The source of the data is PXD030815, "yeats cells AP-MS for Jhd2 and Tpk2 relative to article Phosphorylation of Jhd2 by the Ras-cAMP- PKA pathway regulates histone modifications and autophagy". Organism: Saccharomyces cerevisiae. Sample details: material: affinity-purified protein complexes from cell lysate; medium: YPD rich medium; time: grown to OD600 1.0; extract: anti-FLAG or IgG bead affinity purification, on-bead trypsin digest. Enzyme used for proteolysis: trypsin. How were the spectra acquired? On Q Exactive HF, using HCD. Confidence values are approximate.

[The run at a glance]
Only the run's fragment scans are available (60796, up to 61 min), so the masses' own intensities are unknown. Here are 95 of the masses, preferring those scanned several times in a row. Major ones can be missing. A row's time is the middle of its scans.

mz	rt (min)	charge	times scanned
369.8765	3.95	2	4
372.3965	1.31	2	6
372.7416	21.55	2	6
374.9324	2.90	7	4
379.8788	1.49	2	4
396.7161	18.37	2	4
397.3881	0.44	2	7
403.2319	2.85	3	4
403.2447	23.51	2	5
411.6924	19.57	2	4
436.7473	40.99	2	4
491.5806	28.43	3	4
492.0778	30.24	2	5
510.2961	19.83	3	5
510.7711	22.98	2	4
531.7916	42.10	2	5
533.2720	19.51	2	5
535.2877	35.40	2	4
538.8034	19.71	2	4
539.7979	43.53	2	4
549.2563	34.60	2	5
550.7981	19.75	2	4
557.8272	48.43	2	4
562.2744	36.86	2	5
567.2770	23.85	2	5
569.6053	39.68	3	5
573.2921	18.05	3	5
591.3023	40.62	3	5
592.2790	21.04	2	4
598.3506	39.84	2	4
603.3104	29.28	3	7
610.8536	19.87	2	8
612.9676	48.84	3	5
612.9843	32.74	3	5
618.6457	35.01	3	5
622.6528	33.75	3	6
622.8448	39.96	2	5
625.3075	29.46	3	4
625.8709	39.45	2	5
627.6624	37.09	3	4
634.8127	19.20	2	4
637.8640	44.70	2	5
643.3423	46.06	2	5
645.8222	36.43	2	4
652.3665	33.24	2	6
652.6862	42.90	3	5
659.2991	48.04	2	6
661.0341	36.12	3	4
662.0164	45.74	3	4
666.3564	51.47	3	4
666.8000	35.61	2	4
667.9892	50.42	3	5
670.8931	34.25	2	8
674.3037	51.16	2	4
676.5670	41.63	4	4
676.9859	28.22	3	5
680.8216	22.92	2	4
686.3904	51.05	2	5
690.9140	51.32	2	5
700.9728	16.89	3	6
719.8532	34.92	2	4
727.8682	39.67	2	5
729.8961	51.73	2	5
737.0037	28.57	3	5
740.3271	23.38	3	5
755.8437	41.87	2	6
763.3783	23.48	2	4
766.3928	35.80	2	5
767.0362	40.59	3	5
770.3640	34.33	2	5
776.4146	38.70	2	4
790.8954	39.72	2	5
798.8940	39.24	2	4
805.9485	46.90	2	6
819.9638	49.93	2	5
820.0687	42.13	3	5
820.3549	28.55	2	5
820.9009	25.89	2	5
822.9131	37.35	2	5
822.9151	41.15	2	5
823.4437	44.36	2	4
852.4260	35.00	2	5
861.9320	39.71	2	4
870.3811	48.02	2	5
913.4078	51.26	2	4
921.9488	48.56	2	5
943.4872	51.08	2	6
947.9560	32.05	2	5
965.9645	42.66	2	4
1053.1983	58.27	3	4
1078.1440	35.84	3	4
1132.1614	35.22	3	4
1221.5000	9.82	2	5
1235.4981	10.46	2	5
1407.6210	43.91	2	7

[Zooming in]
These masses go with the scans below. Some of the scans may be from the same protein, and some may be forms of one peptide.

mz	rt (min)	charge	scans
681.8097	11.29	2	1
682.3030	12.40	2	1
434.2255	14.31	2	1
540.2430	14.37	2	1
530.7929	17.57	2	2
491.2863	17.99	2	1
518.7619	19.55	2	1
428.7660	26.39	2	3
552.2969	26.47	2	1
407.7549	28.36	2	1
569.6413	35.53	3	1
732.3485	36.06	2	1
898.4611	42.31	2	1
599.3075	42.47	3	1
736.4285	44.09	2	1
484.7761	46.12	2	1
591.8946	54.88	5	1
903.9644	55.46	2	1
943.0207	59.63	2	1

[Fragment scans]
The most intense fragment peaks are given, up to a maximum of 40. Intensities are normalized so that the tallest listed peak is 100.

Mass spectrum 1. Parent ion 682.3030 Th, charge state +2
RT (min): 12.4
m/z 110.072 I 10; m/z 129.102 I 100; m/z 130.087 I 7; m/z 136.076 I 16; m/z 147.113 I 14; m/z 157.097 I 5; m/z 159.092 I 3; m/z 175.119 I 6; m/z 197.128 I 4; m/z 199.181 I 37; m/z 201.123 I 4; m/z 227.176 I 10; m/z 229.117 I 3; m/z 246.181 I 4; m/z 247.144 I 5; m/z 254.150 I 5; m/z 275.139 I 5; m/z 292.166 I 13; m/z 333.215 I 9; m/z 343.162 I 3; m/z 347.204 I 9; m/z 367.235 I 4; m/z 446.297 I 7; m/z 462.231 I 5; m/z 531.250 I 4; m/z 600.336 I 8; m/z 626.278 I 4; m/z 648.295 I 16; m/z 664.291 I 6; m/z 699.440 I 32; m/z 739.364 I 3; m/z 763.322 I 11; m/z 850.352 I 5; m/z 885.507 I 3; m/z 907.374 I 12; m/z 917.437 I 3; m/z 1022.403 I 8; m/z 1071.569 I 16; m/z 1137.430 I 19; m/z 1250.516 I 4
Peak identities:
mz,ion
175.119,y1
347.204,y3
462.231,y4
648.295,y6
763.322,y7
850.352,y8
907.374,y9
1022.403,y10
1137.430,y11
1250.516,y12
227.176,b2
199.181,a2
Proposed sequence: ILDDGSN[Deamidated]GEDATR (confidence 99%)

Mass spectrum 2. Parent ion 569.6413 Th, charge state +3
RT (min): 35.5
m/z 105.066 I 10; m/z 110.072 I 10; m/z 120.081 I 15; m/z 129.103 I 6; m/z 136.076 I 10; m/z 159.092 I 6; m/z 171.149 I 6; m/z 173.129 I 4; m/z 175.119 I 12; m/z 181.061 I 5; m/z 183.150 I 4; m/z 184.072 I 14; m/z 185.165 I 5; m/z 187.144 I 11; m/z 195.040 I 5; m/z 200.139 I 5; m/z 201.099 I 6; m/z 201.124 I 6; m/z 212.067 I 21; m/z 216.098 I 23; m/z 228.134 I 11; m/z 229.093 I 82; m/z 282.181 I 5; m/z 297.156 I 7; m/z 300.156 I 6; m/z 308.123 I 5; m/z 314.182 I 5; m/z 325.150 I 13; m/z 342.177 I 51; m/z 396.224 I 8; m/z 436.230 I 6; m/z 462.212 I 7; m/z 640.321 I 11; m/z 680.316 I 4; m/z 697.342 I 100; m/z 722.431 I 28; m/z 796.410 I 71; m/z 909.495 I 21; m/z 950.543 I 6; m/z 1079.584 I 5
Peak identities:
mz,ion
175.119,y1
722.431,y6
950.543,y8
1079.584,y9
216.098,b2
110.072,immonium H
Proposed sequence: SQIADLEEVPHTIVR (confidence 90%)

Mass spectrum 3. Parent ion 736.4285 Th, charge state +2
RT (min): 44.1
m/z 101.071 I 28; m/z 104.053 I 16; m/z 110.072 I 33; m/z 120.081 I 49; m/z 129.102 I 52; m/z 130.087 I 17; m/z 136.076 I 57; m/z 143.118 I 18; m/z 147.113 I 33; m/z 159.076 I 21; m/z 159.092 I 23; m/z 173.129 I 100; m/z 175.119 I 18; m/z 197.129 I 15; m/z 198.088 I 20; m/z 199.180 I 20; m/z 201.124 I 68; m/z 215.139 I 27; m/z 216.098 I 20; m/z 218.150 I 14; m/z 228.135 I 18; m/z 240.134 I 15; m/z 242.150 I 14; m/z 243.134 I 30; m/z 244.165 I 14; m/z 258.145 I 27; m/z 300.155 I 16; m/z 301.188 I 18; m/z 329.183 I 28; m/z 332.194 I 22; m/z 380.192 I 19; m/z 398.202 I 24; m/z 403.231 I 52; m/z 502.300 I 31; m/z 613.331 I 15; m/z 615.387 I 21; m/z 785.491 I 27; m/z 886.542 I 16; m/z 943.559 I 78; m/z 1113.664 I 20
Peak identities:
mz,ion
147.113,y1
218.150,y2
332.194,y3
403.231,y4
502.300,y5
615.387,y6
785.491,y8
886.542,y9
943.559,y10
1113.664,y12
201.124,b2
258.145,b3
129.102,y1-H2O
130.087,y1-NH3
240.134,b3-H2O
398.202,b5-H2O
173.129,a2
159.076,int GT
198.088,int GTG-H2O
216.098,int GTG
228.135,int GIG
329.183,int LGTG
Proposed sequence: SLGTGIGTGLLVANAK (confidence 99%)

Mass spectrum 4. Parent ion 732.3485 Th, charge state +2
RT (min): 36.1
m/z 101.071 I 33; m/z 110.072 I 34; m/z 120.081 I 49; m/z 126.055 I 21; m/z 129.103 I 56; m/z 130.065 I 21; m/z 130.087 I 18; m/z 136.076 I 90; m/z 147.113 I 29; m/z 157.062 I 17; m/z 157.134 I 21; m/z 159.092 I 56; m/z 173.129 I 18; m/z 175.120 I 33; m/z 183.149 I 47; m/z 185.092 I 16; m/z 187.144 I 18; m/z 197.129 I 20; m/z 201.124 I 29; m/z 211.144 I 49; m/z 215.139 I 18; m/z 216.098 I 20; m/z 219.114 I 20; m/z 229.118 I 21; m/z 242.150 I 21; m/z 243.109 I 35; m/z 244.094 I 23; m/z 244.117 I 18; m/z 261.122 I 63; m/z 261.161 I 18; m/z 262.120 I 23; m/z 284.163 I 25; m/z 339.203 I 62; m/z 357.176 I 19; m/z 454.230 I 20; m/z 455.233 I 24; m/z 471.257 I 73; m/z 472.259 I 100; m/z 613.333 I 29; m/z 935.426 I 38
Peak identities:
mz,ion
175.120,y1
935.426,y8
101.071,immonium Q
159.092,immonium W
Proposed sequence: WGATIGDQSMELR (confidence 40%)

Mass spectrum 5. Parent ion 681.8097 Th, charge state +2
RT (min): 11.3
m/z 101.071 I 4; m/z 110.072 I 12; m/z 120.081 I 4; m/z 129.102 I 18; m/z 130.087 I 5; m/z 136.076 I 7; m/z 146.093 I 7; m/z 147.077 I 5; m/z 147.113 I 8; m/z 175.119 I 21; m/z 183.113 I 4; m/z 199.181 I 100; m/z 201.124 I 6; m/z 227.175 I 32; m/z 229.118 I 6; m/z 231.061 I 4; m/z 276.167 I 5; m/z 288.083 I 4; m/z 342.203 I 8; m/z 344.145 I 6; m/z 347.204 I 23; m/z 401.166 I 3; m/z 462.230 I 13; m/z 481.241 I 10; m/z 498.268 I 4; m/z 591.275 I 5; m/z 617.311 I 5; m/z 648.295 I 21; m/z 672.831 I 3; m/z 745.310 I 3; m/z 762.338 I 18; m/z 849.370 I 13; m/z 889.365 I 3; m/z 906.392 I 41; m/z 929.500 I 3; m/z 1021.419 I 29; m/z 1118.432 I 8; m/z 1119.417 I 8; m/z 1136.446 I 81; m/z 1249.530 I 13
Relative to scan 1, this peptide measures about 0.99 Da lighter. Shared peaks include that scan's b2, y1, y3, y4 and y6. Moved by the same mass: that scan's y7 to 762.338, y8 to 849.370, y9 to 906.392, y10 to 1021.419, y11 to 1136.446.
Peak identities:
mz,ion
175.119,y1
276.167,y2
347.204,y3
462.230,y4
591.275,y5
648.295,y6
762.338,y7
849.370,y8
906.392,y9
1021.419,y10
1136.446,y11
1249.530,y12
227.175,b2
342.203,b3
745.310,y7-NH3
889.365,y9-NH3
1118.432,y11-H2O
1119.417,y11-NH3
199.181,a2
201.124,int LD-CO
229.118,int LD
231.061,int DD
288.083,int DDG
344.145,int LDD
401.166,int LDDG
Proposed sequence: ILDDGSNGEDATR (confidence 99%)

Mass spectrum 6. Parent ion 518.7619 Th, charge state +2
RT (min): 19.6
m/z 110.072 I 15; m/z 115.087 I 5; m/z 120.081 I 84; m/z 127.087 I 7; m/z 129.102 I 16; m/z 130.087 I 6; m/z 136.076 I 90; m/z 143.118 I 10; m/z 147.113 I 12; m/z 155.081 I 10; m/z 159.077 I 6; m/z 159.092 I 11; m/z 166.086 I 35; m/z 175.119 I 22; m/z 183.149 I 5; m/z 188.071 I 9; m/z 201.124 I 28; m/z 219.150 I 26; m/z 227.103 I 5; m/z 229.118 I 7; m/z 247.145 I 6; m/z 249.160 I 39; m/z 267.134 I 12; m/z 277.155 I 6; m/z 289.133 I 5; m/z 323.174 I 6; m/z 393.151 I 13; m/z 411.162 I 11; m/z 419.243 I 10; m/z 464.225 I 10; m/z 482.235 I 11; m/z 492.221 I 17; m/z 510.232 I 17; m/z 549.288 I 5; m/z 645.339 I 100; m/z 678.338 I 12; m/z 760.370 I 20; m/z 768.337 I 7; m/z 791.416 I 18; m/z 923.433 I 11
Peak identities:
mz,ion
175.119,y1
419.243,y3
645.339,y5
323.174,y5++
760.370,y6
923.433,y7
277.155,b2
289.133,y2-NH3
249.160,a2
227.103,int PE
136.076,immonium Y
Proposed sequence: IYDPELMR (confidence 99%)

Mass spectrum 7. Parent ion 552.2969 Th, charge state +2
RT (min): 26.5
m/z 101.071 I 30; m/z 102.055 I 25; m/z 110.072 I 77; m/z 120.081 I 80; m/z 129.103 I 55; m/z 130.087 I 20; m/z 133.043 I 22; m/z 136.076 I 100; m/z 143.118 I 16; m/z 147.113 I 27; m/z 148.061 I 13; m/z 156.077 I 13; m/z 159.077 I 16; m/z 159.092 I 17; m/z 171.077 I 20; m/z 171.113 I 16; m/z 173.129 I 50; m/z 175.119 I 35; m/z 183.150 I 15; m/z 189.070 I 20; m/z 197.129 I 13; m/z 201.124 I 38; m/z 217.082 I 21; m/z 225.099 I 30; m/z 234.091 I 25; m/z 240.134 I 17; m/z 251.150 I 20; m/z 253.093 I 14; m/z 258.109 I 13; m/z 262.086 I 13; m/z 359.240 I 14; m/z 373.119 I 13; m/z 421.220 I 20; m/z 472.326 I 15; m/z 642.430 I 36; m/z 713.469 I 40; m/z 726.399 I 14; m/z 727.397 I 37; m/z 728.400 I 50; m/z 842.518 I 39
Peak identities:
mz,ion
175.119,y1
359.240,y3
472.326,y4
642.430,y6
713.469,y7
842.518,y8
262.086,b2
373.119,b3-H2O
133.043,a1
234.091,a2
258.109,int EAG
102.055,immonium E
Proposed sequence: C[Carbamidomethyl]TEAGLLALR (confidence 99%)

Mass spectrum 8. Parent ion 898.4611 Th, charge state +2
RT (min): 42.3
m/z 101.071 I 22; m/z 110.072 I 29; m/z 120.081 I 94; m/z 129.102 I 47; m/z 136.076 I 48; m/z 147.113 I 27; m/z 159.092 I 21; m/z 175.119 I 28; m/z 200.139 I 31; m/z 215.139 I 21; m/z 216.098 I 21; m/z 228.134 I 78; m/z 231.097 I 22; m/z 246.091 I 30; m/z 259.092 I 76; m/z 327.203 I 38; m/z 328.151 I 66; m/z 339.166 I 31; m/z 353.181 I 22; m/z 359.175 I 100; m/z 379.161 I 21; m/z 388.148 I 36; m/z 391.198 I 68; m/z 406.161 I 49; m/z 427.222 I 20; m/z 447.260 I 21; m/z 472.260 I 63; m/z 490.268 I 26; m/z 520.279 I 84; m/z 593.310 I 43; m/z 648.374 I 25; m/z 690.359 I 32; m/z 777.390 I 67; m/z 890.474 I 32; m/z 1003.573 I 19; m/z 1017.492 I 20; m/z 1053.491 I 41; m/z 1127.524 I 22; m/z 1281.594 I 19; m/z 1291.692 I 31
Peak identities:
mz,ion
147.113,y1
520.279,y4
648.374,y5
1003.573,y8
1291.692,y11
259.092,b2
406.161,b3
129.102,y1-H2O
388.148,b3-H2O
231.097,a2
120.081,immonium F
Proposed sequence: EEFVSNSEILKPFEK (confidence 99%)

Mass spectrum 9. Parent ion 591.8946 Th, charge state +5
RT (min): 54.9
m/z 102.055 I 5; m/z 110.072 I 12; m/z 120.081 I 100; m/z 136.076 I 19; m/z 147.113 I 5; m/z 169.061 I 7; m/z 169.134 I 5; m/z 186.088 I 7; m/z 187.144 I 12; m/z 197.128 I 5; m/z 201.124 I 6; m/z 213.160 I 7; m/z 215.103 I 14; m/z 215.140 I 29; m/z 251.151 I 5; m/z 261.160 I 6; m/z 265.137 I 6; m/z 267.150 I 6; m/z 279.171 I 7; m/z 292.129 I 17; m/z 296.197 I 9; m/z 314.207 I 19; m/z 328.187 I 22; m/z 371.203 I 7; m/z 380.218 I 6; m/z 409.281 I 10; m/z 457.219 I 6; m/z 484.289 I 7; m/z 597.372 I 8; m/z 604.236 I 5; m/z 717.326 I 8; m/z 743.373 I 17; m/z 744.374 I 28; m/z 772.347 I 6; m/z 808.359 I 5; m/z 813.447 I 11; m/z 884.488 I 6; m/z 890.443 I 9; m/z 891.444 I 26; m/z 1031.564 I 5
Peak identities:
mz,ion
147.113,y1
371.203,y3
484.289,y4
597.372,y5
813.447,y7
884.488,y8
1031.564,y9
186.088,b2
891.444,b25+++
267.150,y2-NH3
169.061,b2-NH3
169.134,int PV-CO
197.128,int PV
201.124,int LS
251.151,int HI
292.129,int YAG
296.197,int ILS-H2O
314.207,int ILS
102.055,immonium E
110.072,immonium H
120.081,immonium F
136.076,immonium Y
Proposed sequence: GQD[Dehydrated]FHIAGESYAGHYIPVFASEILSHK (confidence 20%) / GQDFHIAGES[Dehydrated]YAGHYIPVFASEILSHK (confidence 15%)

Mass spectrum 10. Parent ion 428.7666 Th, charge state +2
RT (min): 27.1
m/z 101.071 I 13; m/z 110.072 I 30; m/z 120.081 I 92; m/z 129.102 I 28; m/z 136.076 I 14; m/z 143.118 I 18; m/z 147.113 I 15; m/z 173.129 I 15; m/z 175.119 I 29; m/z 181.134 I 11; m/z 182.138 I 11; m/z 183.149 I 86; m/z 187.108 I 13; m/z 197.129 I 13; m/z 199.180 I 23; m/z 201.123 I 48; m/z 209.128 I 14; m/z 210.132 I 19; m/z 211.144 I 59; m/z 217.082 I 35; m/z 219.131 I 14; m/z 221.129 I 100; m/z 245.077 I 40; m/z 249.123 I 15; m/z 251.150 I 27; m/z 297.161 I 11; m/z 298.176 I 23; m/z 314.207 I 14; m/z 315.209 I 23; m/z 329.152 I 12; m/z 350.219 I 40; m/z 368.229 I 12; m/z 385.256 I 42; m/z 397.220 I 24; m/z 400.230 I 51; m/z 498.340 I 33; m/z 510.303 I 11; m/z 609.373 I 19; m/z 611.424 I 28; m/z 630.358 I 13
Peak identities:
mz,ion
175.119,y1
385.256,y3
630.358,y6
314.207,b3
368.229,y3-NH3
199.180,a2
Proposed sequence: LISGTPLR (confidence 50%)

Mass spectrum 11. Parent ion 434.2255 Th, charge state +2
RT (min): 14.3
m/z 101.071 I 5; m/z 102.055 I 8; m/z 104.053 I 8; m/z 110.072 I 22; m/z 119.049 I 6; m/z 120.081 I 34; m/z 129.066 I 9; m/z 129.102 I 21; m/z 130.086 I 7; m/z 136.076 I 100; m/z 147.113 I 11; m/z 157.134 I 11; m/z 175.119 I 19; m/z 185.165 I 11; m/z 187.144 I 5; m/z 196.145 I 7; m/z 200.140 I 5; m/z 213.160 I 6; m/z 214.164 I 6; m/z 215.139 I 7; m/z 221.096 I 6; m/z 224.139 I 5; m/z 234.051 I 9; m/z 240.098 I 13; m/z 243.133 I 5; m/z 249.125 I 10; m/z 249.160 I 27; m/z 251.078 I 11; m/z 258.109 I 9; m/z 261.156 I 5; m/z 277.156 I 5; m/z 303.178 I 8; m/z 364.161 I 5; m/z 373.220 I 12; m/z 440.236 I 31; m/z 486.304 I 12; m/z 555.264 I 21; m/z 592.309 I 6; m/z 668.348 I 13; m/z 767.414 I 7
Peak identities: none
Proposed sequence: unassigned

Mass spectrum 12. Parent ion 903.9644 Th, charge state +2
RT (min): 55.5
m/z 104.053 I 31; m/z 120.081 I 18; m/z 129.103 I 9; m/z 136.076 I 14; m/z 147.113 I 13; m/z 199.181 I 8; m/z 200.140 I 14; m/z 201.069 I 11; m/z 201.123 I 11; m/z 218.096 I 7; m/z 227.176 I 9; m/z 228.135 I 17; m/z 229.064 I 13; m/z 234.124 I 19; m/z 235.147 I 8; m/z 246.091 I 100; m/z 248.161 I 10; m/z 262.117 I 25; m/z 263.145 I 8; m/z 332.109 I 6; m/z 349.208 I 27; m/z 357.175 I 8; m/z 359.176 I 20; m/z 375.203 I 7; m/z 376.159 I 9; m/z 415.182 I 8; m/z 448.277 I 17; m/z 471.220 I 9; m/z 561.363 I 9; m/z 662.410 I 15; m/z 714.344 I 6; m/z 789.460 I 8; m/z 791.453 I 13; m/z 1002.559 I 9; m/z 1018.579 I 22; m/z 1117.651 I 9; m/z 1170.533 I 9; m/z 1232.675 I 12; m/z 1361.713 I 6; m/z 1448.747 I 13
Peak identities:
mz,ion
147.113,y1
248.161,y2
349.208,y3
448.277,y4
561.363,y5
662.410,y6
791.453,y7
1018.579,y9
1117.651,y10
1232.675,y11
1361.713,y12
1448.747,y13
246.091,b2
359.176,b3
129.103,y1-H2O
229.064,b2-NH3
218.096,a2
200.140,int NL-CO
201.123,int LS
228.135,int NL
332.109,int SED
357.175,int NLE
104.053,immonium M
Proposed sequence: MNLSEDVNLETLVTTK (confidence 99%)

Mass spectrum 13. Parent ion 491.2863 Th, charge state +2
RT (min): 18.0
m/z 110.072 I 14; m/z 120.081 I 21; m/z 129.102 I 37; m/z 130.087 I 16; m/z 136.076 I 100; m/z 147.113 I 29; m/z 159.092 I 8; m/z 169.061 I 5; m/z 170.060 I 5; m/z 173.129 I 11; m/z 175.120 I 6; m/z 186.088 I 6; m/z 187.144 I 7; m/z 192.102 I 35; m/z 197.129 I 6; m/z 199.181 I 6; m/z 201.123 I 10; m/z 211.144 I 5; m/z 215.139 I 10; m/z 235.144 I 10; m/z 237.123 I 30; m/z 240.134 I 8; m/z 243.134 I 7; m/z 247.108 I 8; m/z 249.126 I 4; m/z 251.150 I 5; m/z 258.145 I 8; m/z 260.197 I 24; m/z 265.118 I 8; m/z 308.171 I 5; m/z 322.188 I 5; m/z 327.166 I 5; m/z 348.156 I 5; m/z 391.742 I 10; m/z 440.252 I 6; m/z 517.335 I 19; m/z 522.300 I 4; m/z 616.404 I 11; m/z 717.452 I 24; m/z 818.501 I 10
Peak identities:
mz,ion
147.113,y1
260.197,y2
517.335,y5
616.404,y6
717.452,y7
818.501,y8
265.118,b2
129.102,y1-H2O
130.087,y1-NH3
247.108,b2-H2O
348.156,b3-H2O
237.123,a2
173.129,int TV-CO
201.123,int TV
240.134,int TVG-H2O
258.145,int TVG
136.076,immonium Y
Proposed sequence: YTTVGSILK (confidence 99%)

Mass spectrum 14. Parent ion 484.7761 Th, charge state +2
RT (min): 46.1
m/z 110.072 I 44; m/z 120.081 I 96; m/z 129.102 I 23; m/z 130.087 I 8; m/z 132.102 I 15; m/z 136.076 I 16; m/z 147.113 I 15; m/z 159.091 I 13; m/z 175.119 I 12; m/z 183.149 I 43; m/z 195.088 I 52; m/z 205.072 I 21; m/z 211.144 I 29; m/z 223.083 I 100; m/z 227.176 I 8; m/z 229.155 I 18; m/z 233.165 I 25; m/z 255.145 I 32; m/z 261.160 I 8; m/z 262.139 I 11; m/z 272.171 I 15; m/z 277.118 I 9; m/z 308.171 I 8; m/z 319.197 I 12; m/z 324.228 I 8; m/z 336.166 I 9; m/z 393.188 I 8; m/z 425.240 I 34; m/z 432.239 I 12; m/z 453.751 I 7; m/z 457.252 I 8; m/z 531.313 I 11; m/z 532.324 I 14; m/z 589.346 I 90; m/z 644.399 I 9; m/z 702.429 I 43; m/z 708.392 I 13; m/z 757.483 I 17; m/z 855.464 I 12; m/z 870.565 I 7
Peak identities:
mz,ion
147.113,y1
319.197,y3
708.392,y6
855.464,y7
261.160,b2
129.102,y1-H2O
130.087,y1-NH3
233.165,a2
120.081,immonium F
Proposed sequence: IFEFLTAK (confidence 60%)

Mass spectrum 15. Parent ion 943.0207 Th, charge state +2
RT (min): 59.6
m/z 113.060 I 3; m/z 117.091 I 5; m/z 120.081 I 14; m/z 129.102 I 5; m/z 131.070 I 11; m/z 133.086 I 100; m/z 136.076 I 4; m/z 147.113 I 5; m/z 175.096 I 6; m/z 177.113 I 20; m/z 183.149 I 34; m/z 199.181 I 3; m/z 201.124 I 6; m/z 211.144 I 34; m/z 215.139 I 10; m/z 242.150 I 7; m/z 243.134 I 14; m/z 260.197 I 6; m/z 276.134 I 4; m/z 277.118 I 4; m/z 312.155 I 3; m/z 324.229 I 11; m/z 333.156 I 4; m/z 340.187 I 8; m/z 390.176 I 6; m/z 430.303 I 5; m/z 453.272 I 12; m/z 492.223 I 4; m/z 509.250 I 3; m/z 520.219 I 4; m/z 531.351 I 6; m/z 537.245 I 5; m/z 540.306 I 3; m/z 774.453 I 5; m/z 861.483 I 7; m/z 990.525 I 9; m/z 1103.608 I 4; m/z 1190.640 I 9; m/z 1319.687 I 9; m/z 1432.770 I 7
Peak identities:
mz,ion
147.113,y1
260.197,y2
430.303,y4
531.351,y5
774.453,y7
861.483,y8
990.525,y9
1103.608,y10
1190.640,y11
1319.687,y12
1432.770,y13
243.134,b2
340.187,b3
453.272,b4
129.102,y1-H2O
215.139,a2
324.229,int PII
540.306,int PIIES
Proposed sequence: IEPIIESIESGWTGILK (confidence 99%)

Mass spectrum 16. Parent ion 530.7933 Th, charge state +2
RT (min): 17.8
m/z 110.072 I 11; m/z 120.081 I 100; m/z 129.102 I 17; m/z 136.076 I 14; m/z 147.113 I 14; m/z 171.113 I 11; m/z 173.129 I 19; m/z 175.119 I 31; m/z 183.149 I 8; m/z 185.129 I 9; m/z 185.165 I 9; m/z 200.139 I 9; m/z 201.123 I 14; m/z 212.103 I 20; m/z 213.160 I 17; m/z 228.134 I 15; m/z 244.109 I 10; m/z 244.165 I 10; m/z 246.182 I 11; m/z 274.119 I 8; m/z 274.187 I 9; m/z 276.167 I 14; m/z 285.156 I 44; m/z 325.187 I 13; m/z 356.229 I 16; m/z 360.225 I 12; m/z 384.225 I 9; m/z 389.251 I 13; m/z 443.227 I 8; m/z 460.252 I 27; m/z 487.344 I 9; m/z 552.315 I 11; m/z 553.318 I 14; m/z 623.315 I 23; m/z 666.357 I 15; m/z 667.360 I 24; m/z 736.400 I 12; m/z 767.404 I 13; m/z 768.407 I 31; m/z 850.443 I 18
Peak identities:
mz,ion
175.119,y1
276.167,y2
460.252,y4
623.315,y5
736.400,y6
850.443,y7
325.187,b3
443.227,y4-NH3
767.404,b7-H2O
183.149,a2
136.076,immonium Y
Proposed sequence: LPNIYPSTR (confidence 99%)

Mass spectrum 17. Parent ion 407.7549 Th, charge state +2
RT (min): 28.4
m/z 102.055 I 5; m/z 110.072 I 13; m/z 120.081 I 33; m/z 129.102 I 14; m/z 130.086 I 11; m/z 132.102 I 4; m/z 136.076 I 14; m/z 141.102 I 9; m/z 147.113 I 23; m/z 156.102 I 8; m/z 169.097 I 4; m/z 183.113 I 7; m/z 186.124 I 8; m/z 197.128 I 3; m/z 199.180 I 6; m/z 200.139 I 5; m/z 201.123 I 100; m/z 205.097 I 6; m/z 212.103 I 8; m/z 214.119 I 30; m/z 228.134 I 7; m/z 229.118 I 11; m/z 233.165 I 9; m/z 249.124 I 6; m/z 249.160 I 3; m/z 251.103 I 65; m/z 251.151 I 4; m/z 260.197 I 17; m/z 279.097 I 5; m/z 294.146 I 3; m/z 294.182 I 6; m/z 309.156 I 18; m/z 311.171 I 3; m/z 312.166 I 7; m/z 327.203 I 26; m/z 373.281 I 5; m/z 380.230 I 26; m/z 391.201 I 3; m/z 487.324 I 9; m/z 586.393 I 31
Peak identities:
mz,ion
147.113,y1
260.197,y2
373.281,y3
487.324,y4
586.393,y5
229.118,b2
129.102,y1-H2O
130.086,y1-NH3
201.123,a2
327.203,int IVN
Proposed sequence: DIVNIIK (confidence 85%)

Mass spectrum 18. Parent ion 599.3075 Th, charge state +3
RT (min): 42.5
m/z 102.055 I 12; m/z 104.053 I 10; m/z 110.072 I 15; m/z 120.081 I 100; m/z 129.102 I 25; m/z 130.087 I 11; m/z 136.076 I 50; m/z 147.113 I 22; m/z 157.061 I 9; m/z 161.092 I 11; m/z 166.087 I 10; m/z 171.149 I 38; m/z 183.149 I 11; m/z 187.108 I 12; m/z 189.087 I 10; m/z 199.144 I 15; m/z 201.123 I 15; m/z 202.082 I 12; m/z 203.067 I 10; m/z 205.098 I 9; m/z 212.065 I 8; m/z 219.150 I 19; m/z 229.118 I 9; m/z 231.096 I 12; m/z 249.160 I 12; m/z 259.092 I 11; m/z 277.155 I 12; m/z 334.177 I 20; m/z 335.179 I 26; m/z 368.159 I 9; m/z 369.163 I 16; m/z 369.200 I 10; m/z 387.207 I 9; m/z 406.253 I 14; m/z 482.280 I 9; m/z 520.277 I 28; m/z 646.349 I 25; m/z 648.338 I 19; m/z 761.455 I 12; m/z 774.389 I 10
Same neutral mass as scan 8, at another charge and at about the same time. Shared peaks include that scan's b2, y1 and y4.
Peak identities:
mz,ion
147.113,y1
520.277,y4
761.455,y6
646.349,y11++
259.092,b2
129.102,y1-H2O
130.087,y1-NH3
102.055,a1
231.096,a2
334.177,int FVS
120.081,immonium F
Proposed sequence: EEFVSNSEILKPFEK (confidence 85%)

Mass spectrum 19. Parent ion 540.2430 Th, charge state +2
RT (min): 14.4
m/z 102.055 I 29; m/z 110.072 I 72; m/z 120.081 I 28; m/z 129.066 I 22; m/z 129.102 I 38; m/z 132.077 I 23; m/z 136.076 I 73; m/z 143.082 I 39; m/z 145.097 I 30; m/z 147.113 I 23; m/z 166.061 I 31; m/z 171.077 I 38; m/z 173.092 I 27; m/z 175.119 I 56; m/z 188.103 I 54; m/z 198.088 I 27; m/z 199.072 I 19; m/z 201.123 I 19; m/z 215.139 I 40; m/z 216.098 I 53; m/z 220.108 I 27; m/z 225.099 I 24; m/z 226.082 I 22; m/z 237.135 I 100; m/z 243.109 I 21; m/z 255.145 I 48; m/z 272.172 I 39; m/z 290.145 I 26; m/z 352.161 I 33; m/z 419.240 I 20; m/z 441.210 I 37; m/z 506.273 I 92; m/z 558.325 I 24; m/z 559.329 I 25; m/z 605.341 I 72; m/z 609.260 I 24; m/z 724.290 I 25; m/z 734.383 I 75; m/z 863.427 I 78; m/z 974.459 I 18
Peak identities:
mz,ion
175.119,y1
290.145,y2
609.260,y5
724.290,y6
243.109,b2
225.099,b2-H2O
226.082,b2-NH3
120.081,immonium F
Proposed sequence: NQLDGFDDR (confidence 90%)

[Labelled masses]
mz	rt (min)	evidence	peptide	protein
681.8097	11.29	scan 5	ILDDGSNGEDATR	ENP1
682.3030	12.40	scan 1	ILDDGSN[Deamidated]GEDATR	ENP1
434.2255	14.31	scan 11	unlabelled	-
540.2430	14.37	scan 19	NQLDGFDDR	RPT2
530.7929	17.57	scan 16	LPNIYPSTR	RPT2
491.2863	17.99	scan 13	YTTVGSILK	ENP1
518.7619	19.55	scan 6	IYDPELMR	BAP2
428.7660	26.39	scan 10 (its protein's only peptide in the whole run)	LISGTPLR (only a guess)	IRC20, if the peptide is right (rests on one peptide)
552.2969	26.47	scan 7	C[Carbamidomethyl]TEAGLLALR	RPT2
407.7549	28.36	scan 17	DIVNIIK	-
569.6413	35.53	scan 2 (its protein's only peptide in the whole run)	SQIADLEEVPHTIVR	NMA2 (rests on one peptide)
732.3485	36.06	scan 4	WGATIGDQSMELR (only a guess)	DSE4, if the peptide is right
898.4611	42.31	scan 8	EEFVSNSEILKPFEK	RPT2
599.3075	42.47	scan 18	EEFVSNSEILKPFEK	RPT2
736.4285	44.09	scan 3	SLGTGIGTGLLVANAK	BAP2 (or a close relative)
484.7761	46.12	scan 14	IFEFLTAK (uncertain)	PUS1, if the peptide is right
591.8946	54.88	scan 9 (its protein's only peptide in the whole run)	GQD[Dehydrated]FHIAGESYAGHYIPVFASEILSHK (only a guess)	PRC1, if the peptide is right (rests on one peptide)
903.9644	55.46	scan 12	MNLSEDVNLETLVTTK	RPT2
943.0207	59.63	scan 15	IEPIIESIESGWTGILK	DSE4

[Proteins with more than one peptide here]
- Scans 1, 5 and 13: 2 peptides of Essential nuclear protein 1 (ENP1, P38333). These scans cover residues 214-222 and 399-411 of its 483 residues.
- Scans 3 and 6: 2 peptides of Leu/Val/Ile amino-acid permease (BAP2, P38084). These scans cover residues 104-119 and 578-585 of its 609 residues. 1 of the peptides could also come from a close relative.
- Scans 7, 8, 12, 16, 18 and 19: 5 peptides of 26S proteasome regulatory subunit 4 homolog (RPT2, P40327). These scans cover residues 46-54, 73-87, 311-319, 369-384 and 396-405 of its 437 residues.